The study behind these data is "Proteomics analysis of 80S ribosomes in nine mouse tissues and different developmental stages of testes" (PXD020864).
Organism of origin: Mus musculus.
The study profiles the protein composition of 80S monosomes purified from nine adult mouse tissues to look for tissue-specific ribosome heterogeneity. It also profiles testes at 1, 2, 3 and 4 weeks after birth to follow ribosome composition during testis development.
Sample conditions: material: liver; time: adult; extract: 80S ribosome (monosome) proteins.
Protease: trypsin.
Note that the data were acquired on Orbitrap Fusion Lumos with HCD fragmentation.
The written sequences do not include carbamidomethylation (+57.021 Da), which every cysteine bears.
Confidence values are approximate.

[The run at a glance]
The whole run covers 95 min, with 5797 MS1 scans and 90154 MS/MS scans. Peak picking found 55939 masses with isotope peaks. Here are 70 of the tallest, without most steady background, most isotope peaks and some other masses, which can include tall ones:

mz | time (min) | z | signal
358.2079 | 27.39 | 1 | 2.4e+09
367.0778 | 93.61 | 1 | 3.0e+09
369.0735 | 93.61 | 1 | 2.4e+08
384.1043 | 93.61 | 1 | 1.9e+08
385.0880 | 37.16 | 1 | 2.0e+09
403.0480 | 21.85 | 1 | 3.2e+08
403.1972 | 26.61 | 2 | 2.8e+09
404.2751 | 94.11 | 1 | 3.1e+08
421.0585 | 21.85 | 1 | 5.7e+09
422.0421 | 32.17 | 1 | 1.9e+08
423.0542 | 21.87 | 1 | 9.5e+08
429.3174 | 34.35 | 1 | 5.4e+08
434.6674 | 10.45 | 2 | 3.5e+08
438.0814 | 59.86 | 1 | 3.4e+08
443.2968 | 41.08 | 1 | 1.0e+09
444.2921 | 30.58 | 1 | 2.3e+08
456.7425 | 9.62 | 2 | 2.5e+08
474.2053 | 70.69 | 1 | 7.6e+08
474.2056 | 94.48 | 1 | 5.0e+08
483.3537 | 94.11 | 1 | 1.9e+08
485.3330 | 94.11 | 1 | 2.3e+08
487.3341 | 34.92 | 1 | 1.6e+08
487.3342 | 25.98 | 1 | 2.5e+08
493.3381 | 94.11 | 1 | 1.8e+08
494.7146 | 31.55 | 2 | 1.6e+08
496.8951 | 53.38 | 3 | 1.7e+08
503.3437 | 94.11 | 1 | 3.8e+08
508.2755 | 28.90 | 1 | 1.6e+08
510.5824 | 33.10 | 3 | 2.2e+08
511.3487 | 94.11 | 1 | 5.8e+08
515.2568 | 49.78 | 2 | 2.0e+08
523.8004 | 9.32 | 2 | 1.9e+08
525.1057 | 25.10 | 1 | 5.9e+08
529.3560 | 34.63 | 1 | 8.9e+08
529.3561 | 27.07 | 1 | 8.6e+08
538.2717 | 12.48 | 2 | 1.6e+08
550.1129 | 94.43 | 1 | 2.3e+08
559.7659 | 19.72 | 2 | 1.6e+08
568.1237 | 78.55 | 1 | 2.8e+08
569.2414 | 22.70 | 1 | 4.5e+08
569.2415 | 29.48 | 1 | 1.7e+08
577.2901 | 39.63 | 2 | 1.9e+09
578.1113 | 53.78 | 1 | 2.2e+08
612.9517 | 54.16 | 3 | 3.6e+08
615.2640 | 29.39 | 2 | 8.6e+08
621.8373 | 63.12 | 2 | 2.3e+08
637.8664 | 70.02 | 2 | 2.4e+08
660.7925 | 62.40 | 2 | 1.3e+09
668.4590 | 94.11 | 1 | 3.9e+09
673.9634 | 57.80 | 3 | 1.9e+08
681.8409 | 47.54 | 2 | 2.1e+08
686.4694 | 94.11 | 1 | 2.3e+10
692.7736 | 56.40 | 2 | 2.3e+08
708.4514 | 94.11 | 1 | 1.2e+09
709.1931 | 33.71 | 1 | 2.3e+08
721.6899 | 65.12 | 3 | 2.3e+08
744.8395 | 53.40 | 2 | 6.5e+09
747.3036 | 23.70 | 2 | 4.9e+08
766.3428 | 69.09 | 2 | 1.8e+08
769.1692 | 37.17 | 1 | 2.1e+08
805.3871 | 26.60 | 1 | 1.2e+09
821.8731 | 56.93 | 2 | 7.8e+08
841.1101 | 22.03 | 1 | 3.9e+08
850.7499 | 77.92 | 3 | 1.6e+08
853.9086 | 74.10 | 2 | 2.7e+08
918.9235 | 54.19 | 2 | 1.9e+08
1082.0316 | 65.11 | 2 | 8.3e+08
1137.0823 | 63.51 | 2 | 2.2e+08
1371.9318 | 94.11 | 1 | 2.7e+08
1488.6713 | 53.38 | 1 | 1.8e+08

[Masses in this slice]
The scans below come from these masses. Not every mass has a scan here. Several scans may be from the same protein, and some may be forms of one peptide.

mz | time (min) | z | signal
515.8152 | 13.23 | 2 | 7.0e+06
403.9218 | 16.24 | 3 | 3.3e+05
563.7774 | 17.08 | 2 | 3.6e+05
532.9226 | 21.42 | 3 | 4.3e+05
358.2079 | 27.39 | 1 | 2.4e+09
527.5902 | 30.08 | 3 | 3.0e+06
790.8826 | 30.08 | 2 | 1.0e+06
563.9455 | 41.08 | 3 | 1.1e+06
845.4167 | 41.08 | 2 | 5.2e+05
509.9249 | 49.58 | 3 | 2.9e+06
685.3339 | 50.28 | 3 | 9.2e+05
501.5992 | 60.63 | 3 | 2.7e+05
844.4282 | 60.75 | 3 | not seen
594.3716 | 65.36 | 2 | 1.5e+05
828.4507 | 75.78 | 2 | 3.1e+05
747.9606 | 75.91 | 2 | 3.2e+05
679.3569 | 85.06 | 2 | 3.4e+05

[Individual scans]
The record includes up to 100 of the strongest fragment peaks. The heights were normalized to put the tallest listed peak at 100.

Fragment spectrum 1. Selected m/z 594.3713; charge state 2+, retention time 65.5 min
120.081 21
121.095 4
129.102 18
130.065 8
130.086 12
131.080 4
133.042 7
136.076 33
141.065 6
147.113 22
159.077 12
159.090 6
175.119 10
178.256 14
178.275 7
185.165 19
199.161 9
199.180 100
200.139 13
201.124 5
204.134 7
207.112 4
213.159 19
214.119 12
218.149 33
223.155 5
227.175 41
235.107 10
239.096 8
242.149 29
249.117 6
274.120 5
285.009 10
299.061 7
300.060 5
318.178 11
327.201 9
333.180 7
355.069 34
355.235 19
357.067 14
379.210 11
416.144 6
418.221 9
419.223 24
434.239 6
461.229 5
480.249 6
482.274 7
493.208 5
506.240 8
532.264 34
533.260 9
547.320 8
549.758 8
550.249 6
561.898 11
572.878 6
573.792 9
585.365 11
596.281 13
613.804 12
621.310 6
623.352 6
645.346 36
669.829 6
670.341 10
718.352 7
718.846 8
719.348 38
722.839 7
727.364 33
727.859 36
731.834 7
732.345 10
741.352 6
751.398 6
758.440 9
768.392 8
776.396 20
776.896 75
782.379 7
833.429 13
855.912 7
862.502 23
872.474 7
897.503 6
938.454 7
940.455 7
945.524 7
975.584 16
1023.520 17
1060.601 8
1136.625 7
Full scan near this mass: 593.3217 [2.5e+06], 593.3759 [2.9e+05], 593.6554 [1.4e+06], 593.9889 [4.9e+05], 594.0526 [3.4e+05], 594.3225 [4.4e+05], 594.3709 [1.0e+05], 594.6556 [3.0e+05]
Assigned peaks: 175.119 y1 +R; 434.239 y4 +TAS; 547.320 y5 +I; 862.502 y8 +TTL; 975.584 y9 +I; 213.159 b2 +VL; 185.165 a2; 585.365 parent-H2O++
Match: VLITTLITASR - moderate

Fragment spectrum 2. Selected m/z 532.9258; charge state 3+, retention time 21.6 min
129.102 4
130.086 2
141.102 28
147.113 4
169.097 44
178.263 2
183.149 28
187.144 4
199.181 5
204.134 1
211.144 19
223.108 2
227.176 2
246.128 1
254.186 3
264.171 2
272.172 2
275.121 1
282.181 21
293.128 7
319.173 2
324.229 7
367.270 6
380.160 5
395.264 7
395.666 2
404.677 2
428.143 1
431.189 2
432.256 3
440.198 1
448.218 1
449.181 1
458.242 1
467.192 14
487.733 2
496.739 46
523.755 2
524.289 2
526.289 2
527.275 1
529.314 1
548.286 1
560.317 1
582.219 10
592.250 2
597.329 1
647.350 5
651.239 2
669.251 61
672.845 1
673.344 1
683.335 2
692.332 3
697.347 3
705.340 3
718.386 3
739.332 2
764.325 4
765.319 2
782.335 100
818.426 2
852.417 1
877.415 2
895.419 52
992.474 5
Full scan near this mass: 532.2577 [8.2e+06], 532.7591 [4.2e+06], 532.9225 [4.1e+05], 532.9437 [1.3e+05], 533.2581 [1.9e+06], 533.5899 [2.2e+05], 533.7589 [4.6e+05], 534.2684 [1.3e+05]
Assigned peaks: 319.173 y3 +SGR; 432.256 y4 +L; 560.317 y5 +Q; 647.350 y6 +S; 718.386 y7 +A; 275.121 b2 +HH; 404.677 b7++; 440.198 b8++ +A; 487.733 y10-NH3++; 395.666 b7-H2O++; 431.189 b8-H2O++
Match: HHM(+15.99)ALDSAASQLSGR - strong

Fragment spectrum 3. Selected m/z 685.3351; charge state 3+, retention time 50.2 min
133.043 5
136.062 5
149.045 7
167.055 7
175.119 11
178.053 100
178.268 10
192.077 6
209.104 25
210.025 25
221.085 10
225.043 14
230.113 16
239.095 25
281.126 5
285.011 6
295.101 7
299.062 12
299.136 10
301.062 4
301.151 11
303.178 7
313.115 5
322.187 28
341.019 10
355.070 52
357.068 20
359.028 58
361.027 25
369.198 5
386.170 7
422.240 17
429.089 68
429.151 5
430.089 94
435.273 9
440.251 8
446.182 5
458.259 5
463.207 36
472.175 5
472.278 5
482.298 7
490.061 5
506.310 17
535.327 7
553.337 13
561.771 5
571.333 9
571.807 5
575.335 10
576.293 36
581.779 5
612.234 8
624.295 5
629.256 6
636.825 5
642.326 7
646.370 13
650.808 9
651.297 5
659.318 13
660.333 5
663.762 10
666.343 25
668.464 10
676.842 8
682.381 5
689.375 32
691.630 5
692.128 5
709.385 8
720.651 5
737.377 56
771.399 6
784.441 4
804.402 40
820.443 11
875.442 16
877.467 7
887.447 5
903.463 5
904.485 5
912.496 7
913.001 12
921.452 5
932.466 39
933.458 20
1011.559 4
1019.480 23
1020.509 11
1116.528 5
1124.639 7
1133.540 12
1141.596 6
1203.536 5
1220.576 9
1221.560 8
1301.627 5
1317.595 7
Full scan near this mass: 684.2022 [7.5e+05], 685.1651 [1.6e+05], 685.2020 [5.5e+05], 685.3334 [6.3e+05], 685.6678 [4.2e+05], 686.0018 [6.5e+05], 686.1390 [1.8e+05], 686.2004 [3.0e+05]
Assigned peaks: 175.119 y1 +R; 303.178 y2 +Q; 463.207 y3 +C; 576.293 y4 +L; 689.375 y5 +L; 804.402 y6 +D; 875.442 y7 +A; 932.466 y8 +G; 1019.480 y9 +S; 1133.540 y10 +N; 1220.576 y11 +S; 659.318 y12++ +P; 209.104 b2 +AH; 322.187 b3 +I; 435.273 b4 +L; 506.310 b5 +A; 666.343 b6 +C; 737.377 b7 +A; 369.198 b7++; 921.452 b9 +PS; 561.771 b11++ +NS; 446.182 y3-NH3; 1116.528 y10-NH3; 1203.536 y11-NH3; 650.808 y12-NH3++; 903.463 b9-H2O; 581.779 b12-NH3++; 709.385 a7; 281.126 internal-PSN-H2O; 299.136 internal-PSN; 386.170 internal-PSNS; 133.043 imm C(cam)
Match: AHILACAPSNSGADLLCQR - very strong

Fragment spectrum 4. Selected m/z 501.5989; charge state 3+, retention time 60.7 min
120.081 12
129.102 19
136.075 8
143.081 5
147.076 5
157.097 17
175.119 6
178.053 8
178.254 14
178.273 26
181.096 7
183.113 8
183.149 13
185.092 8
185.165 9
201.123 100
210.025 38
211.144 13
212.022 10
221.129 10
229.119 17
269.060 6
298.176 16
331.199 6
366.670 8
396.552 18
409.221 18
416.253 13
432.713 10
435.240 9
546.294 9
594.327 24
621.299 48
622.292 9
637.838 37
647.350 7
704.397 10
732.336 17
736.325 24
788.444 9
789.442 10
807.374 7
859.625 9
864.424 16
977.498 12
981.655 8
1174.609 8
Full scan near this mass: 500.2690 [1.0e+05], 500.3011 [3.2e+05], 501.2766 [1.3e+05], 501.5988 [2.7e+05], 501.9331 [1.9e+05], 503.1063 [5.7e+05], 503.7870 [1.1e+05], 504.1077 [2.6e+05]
Assigned peaks: 175.119 y1 +R; 409.221 y3 +SF; 621.299 y5 +PD; 736.325 y6 +D; 864.424 y7 +K; 432.713 y7++; 977.498 y8 +L; 594.327 y10++ +PL; 396.552 y10+++; 637.838 y11++ +S; 229.119 b2 +DI; 201.123 a2; 157.097 internal-SP-CO; 183.149 internal-PL-CO; 185.092 internal-SP; 211.144 internal-PL; 298.176 internal-ISP; 120.081 imm F
Match: DISPLLKDPDSFR - very strong

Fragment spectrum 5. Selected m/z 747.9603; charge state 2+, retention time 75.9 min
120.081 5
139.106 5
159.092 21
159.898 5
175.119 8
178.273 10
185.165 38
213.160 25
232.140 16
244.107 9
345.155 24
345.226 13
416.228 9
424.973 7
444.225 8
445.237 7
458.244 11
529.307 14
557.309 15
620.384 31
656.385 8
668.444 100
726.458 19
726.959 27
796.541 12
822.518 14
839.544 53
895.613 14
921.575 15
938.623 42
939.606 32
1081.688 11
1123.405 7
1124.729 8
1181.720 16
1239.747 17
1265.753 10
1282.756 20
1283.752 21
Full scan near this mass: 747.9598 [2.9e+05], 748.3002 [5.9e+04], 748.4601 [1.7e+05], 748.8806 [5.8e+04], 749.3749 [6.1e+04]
Assigned peaks: 175.119 y1 +R; 232.140 y2 +G; 345.226 y3 +I; 668.444 y6 +PII; 839.544 y7 +K(+43.01); 938.623 y8 +V; 1181.720 y10 +GW; 1282.756 y11 +T; 213.160 b2 +LV; 557.309 b5 +TGW; 656.385 b6 +V; 822.518 y7-NH3; 921.575 y8-NH3; 1265.753 y11-NH3; 185.165 a2; 244.107 internal-GW; 345.155 internal-TGW; 444.225 internal-VTGW; 159.092 imm W; 1283.752 y11 iso1
Match: LVTGWVK(+43.01)PIIIGR - strong

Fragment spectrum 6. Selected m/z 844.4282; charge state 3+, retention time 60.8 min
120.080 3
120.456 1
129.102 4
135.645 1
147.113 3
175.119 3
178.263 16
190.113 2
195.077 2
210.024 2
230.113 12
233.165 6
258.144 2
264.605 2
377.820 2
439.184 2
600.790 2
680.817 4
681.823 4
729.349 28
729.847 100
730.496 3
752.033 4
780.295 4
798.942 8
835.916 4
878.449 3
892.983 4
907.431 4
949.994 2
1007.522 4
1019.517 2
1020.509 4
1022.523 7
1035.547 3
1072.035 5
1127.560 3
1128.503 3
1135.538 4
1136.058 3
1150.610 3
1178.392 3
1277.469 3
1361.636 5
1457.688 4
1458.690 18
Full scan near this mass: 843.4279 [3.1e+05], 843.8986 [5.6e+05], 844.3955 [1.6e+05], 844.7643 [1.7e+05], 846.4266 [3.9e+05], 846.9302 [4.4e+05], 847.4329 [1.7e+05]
Assigned peaks: 175.119 y1 +R; 1022.523 y10; 1150.610 y11 +K; 798.942 y15++; 892.983 y17++ +GM; 949.994 y18++ +N; 1007.522 y19++ +D; 1072.035 y20++ +E; 1136.058 y21++ +Q; 1127.560 y21-NH3++; 233.165 a2; 120.080 imm F
Match: LFQEDNGMPVHLKGGASDALLYR - strong

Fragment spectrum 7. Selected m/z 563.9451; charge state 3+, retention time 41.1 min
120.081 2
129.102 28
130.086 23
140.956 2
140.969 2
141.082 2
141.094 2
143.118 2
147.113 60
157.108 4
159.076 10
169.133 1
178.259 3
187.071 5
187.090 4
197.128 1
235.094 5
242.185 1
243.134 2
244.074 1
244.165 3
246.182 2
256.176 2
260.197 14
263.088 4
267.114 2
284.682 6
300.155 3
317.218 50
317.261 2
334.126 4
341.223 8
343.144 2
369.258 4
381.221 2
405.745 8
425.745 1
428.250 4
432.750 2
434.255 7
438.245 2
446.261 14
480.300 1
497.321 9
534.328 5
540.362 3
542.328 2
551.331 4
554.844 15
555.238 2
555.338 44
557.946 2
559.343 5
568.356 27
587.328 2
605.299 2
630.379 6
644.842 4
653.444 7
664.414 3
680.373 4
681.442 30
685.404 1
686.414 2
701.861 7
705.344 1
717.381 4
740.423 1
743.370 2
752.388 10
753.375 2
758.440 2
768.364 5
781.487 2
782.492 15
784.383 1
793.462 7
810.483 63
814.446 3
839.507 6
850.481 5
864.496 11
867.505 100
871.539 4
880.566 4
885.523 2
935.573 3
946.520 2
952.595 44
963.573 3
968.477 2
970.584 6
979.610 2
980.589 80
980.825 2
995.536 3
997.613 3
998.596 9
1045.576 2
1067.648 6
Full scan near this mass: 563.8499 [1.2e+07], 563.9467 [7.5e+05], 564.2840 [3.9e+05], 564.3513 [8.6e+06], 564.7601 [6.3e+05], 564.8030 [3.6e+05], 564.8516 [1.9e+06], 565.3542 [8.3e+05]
Assigned peaks: 147.113 y1 +K; 260.197 y2 +I; 717.381 y7; 946.520 y9 +TK; 1045.576 y10 +V; 587.328 y11++ +Q; 644.842 y12++ +D; 701.861 y13++ +N; 752.388 y14++ +T; 187.071 b2 +DA; 129.102 y1-H2O; 130.086 y1-NH3; 242.185 y2-H2O; 159.076 a2; 557.946 parent-H2O+++
Match: DATNDQVTKDAAEAIK - very strong
Likely also present: RVLQALEGLK, 2+, precursor 563.85. Ions: 256.176 b2; 317.218 y3; 369.258 b3; 446.261 y4; 497.321 b4; 559.343 y5; 568.356 b5; 630.379 y6; 681.442 b6; 758.440 y7; 810.483 b7; 867.505 b8; 980.589 b9

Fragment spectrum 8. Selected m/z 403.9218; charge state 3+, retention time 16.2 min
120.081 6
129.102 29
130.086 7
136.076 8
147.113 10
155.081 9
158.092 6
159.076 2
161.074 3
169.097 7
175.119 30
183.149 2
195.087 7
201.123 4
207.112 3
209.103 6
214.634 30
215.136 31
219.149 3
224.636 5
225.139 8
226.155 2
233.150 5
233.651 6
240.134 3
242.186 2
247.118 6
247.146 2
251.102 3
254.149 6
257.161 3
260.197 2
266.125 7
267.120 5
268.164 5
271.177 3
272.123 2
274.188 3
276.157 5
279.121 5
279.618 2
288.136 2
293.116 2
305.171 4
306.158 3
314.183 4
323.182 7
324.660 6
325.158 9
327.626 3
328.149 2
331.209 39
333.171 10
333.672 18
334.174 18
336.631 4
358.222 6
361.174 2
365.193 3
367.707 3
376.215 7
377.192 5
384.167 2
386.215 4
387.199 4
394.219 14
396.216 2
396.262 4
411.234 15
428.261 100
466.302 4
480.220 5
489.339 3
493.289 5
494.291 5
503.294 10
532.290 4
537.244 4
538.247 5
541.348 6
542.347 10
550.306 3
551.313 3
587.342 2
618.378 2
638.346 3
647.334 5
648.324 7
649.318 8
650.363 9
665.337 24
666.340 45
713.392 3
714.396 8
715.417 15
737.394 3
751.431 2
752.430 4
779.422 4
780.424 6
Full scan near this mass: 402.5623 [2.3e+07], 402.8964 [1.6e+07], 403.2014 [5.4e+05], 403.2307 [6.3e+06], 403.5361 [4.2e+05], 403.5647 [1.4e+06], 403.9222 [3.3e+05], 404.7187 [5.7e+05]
Assigned peaks: 147.113 y1 +K; 260.197 y2 +L; 159.076 b2 +AS; 428.261 b4 +IR; 214.634 b4++; 541.348 b5 +L; 271.177 b5++; 129.102 y1-H2O; 130.086 y1-NH3; 242.186 y2-H2O; 254.149 b3-H2O; 411.234 b4-NH3; 542.347 b5 iso1
Match: ASIRLLASHLK selected as M+1 - strong

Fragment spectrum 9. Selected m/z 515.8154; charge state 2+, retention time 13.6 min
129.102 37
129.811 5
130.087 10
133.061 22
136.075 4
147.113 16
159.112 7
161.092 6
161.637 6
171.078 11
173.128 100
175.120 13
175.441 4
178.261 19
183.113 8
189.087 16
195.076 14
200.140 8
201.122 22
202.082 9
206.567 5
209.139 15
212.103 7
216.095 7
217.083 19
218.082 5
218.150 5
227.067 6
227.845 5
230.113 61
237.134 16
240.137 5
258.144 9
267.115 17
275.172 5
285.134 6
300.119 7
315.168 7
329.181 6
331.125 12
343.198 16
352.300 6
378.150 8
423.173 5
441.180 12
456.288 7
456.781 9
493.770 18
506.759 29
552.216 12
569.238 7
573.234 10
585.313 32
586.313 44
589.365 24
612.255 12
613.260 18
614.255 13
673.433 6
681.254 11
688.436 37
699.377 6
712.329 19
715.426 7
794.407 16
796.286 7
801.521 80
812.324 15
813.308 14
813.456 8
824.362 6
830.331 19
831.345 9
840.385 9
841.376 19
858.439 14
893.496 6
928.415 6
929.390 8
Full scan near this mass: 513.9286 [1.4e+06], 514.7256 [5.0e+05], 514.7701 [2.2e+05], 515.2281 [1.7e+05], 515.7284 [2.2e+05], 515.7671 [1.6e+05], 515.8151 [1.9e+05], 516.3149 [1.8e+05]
Assigned peaks: 175.120 y1 +R; 688.436 y6; 801.521 y7 +I; 230.113 b2 +(+43.01)-SV; 343.198 b3 +I; 456.288 b4 +L; 212.103 b2-H2O
Match: (+43.01)-SVILISTVR - moderate; or TQLVSNLKK - very weak

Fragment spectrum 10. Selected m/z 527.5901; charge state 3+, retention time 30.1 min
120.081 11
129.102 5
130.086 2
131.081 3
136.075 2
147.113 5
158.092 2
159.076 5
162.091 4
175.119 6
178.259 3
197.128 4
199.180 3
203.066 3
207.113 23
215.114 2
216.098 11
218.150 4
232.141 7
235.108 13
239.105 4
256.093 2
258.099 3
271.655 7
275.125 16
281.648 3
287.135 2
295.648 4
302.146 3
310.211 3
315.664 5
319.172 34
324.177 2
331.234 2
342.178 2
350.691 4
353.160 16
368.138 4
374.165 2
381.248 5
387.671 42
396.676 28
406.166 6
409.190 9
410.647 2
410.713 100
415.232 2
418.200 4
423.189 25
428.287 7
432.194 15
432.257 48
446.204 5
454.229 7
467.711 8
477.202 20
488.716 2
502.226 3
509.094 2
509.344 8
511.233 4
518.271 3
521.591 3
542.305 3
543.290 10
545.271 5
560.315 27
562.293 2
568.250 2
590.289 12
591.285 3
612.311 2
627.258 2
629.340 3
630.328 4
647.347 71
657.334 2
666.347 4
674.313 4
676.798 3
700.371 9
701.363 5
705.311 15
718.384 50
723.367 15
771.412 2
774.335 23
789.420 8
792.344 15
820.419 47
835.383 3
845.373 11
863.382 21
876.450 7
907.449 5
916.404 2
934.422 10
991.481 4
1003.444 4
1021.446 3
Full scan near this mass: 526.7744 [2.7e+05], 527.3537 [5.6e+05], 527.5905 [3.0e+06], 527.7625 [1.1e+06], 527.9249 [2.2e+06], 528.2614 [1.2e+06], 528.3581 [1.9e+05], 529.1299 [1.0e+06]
Relative to scan 2, this peptide measures about 16.01 Da lighter. Recurring here: scan 2's b2, y3, y4, y5, y6 and y7. Moved by the same mass, divided by the ion's charge: that scan's b7++ to 396.676, b8++ to 432.194.
Assigned peaks: 175.119 y1 +R; 232.141 y2 +G; 319.172 y3 +S; 432.257 y4 +L; 560.315 y5 +Q; 647.347 y6 +S; 324.177 y6++; 718.384 y7 +A; 789.420 y8 +A; 876.450 y9 +S; 991.481 y10 +D; 275.125 b2 +HH; 406.166 b3 +M; 477.202 b4 +A; 239.105 b4++; 590.289 b5 +L; 295.648 b5++; 705.311 b6 +D; 353.160 b6++; 792.344 b7 +S; 396.676 b7++; 863.382 b8 +A; 432.194 b8++; 934.422 b9 +A; 467.711 b9++; 1021.446 b10 +S; 511.233 b10++; 158.092 y1-NH3; 215.114 y2-NH3; 302.146 y3-NH3; 415.232 y4-NH3; 542.305 y5-H2O; 543.290 y5-NH3; 271.655 y5-H2O++; 629.340 y6-H2O; 315.664 y6-NH3++; 700.371 y7-H2O; 701.363 y7-NH3; 350.691 y7-H2O++; 771.412 y8-H2O; 774.335 b7-H2O; 387.671 b7-H2O++; 845.373 b8-H2O; 423.189 b8-H2O++; 916.404 b9-H2O; 1003.444 b10-H2O; 502.226 b10-H2O++; 562.293 a5; 835.383 a8; 521.591 parent-H2O+++; 131.081 internal-SA-CO; 159.076 internal-SA; 203.066 internal-DS; 216.098 internal-SQ; 287.135 internal-ASQ
Match: HHMALDSAASQLSGR - very strong
Likely also present: FSPGYQVEK, 2+, precursor 527.76. Ions: 147.113 y1; 235.108 b2; 666.347 y5; 723.367 y6; 820.419 y7; 907.449 y8

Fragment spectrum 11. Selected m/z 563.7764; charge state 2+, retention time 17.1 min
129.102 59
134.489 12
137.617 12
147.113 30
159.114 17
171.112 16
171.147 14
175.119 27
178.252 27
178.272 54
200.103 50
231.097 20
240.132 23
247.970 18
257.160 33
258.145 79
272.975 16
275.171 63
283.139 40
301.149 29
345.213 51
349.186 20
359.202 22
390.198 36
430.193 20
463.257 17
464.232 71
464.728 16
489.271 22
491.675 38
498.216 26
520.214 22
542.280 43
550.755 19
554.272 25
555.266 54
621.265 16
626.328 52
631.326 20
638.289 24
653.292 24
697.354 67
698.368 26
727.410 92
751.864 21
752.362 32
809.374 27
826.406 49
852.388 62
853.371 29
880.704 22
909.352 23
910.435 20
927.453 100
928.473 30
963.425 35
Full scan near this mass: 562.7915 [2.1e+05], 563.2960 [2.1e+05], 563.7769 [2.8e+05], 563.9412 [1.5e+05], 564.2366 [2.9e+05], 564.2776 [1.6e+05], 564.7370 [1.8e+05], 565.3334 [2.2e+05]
Assigned peaks: 147.113 y1 +K; 275.171 y2 +Q; 390.198 y3 +D; 489.271 y4 +V; 626.328 y5 +H; 697.354 y6 +A; 349.186 y6++; 826.406 y7 +E; 927.453 y8 +T; 464.232 y8++; 200.103 b2 +(+43.01)-GV; 301.149 b3 +T; 430.193 b4 +E; 638.289 b6 +AH; 852.388 b8 +VD; 129.102 y1-H2O; 257.160 y2-H2O; 258.145 y2-NH3; 809.374 y7-NH3; 910.435 y8-NH3; 283.139 b3-H2O; 963.425 b9-NH3; 555.266 parent-NH3++; 231.097 internal-TE
Match: (+43.01)-GVTEAHVDQK - strong

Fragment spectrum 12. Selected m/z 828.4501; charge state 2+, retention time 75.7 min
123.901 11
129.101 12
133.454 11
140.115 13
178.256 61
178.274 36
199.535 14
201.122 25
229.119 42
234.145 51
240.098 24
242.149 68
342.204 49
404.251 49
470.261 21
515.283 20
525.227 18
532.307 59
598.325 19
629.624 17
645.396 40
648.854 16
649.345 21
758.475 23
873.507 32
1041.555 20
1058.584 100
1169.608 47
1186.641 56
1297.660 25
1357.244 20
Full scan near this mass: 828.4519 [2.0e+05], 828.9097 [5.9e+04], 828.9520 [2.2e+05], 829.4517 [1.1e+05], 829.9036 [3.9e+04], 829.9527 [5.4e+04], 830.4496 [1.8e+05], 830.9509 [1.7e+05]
Assigned peaks: 234.145 y2 +SK; 404.251 y4 +GL; 532.307 y5 +Q; 645.396 y6 +L; 758.475 y7 +L; 873.507 y8 +D; 1058.584 y10 +GQ; 1186.641 y11 +Q; 229.119 b2 +LD; 342.204 b3 +L; 470.261 b4 +Q; 598.325 b5 +Q; 129.101 y1-H2O; 515.283 y5-NH3; 1041.555 y10-NH3; 1169.608 y11-NH3; 1297.660 y12-NH3; 648.854 y12-H2O++; 649.345 y12-NH3++; 201.122 a2; 242.149 internal-LQ
Match: LDLQQGQDLLQGLSK - very strong

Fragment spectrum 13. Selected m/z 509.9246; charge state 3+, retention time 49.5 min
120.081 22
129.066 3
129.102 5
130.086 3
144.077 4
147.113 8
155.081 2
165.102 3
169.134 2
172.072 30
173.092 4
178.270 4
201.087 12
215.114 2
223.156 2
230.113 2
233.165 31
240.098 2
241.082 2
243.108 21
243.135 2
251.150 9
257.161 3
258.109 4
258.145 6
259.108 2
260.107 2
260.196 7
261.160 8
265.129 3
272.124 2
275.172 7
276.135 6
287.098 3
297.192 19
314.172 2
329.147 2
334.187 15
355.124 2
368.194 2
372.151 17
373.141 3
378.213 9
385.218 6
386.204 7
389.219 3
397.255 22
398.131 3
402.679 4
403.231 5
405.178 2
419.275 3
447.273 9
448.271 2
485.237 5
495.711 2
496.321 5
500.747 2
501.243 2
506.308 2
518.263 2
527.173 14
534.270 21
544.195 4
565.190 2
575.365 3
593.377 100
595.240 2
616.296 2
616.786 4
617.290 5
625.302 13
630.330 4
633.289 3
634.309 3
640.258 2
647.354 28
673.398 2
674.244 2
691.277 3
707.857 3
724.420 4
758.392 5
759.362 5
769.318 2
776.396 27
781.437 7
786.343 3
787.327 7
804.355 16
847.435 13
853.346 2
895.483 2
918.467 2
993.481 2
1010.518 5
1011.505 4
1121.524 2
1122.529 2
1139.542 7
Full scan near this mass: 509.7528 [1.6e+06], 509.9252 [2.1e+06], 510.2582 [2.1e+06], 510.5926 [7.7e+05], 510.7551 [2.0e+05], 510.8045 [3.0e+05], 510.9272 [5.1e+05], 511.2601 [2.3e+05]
Assigned peaks: 147.113 y1 +K; 260.196 y2 +L; 397.255 y3 +H; 496.321 y4 +V; 593.377 y5 +P; 297.192 y5++; 724.420 y6 +M; 781.437 y7 +G; 895.483 y8 +N; 1010.518 y9 +D; 1139.542 y10 +E; 634.309 y11++ +Q; 707.857 y12++ +F; 261.160 b2 +LF; 389.219 b3 +Q; 518.263 b4 +E; 633.289 b5 +D; 804.355 b7 +NG; 129.102 y1-H2O; 130.086 y1-NH3; 993.481 y9-NH3; 1121.524 y10-H2O; 1122.529 y10-NH3; 625.302 y11-H2O++; 501.243 b4-NH3; 786.343 b7-H2O; 787.327 b7-NH3; 233.165 a2; 144.077 internal-NG-CO; 172.072 internal-NG; 223.156 internal-HL-CO; 230.113 internal-QE-CO; 240.098 internal-QE-H2O; 251.150 internal-HL; 258.109 internal-QE; 276.135 internal-FQ; 287.098 internal-DNG; 334.187 internal-PVH; 405.178 internal-FQE; 447.273 internal-PVHL; 120.081 imm F
Match: LFQEDNGMPVHLK - very strong

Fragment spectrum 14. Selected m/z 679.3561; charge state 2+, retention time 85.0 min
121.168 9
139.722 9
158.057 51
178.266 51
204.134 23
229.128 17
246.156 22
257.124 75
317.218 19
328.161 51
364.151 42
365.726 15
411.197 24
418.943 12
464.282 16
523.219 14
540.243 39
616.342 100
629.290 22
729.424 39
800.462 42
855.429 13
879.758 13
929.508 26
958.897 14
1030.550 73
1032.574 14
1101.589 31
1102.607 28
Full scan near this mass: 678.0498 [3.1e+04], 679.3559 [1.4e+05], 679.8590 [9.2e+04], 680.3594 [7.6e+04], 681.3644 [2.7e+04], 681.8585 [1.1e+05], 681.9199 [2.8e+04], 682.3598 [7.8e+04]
Assigned peaks: 246.156 y2 +AR; 616.342 y6; 729.424 y7 +L; 800.462 y8 +A; 929.508 y9 +E; 1030.550 y10 +T; 1101.589 y11 +A; 158.057 b1 +(+43.01)-N; 257.124 b2 +V; 328.161 b3 +A; 629.290 b6 +TEA; 411.197 b4-H2O; 540.243 b5-H2O; 229.128 a2
Match: (+43.01)-NVATEALGALEAR - strong

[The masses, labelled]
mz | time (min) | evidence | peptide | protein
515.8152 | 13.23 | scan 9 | (+43.01)-SVILISTVR (uncertain) | Mov10, if the peptide is right
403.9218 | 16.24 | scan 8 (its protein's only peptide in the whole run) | ASIRLLASHLK selected as M+1 | Aprt (rests on one peptide)
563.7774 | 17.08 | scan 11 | (+43.01)-GVTEAHVDQK | Gatd3
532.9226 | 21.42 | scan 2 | HHM(+15.99)ALDSAASQLSGR | Reep6
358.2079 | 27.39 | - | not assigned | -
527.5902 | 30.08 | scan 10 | HHMALDSAASQLSGR | Reep6
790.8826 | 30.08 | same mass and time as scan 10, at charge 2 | HHMALDSAASQLSGR | Reep6
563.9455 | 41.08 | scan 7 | DATNDQVTKDAAEAIK | Idh1
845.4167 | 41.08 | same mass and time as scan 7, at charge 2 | DATNDQVTKDAAEAIK | Idh1
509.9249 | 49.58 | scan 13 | LFQEDNGMPVHLK | Cox7a2
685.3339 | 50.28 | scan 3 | AHILACAPSNSGADLLCQR | Mov10
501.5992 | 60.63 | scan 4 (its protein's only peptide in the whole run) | DISPLLKDPDSFR | Aprt (rests on one peptide)
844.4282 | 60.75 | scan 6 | LFQEDNGMPVHLKGGASDALLYR | Cox7a2
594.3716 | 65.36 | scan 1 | VLITTLITASR (uncertain) | Mov10, if the peptide is right
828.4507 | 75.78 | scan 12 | LDLQQGQDLLQGLSK | Mov10
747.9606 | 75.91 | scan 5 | LVTGWVK(+43.01)PIIIGR | Idh1
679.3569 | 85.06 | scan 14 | (+43.01)-NVATEALGALEAR | Reep6

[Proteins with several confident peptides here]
- Scans 2, 10 and 14: 2 peptides of Receptor expression-enhancing protein 6 (Reep6, Q9JM62). These scans cover residues 16-28 and 147-161 of its 201 residues.
- Scans 3 and 12: 2 peptides of Putative helicase MOV-10 (Mov10, P23249). These scans cover residues 549-567 and 954-968 of its 1004 residues. Scans 1 and 9 may belong here too.
- Scans 4 and 8: 2 peptides of Adenine phosphoribosyltransferase (Aprt, P08030). These scans cover residues 28-51 of its 180 residues.
- Scans 5 and 7: 2 peptides of Isocitrate dehydrogenase [NADP] cytoplasmic (Idh1, O88844). These scans cover residues 50-65 and 120-132 of its 414 residues.
- Scans 6 and 13: 2 peptides of Cytochrome c oxidase subunit 7A2, mitochondrial (Cox7a2, P48771). These scans cover residues 34-56 of its 83 residues.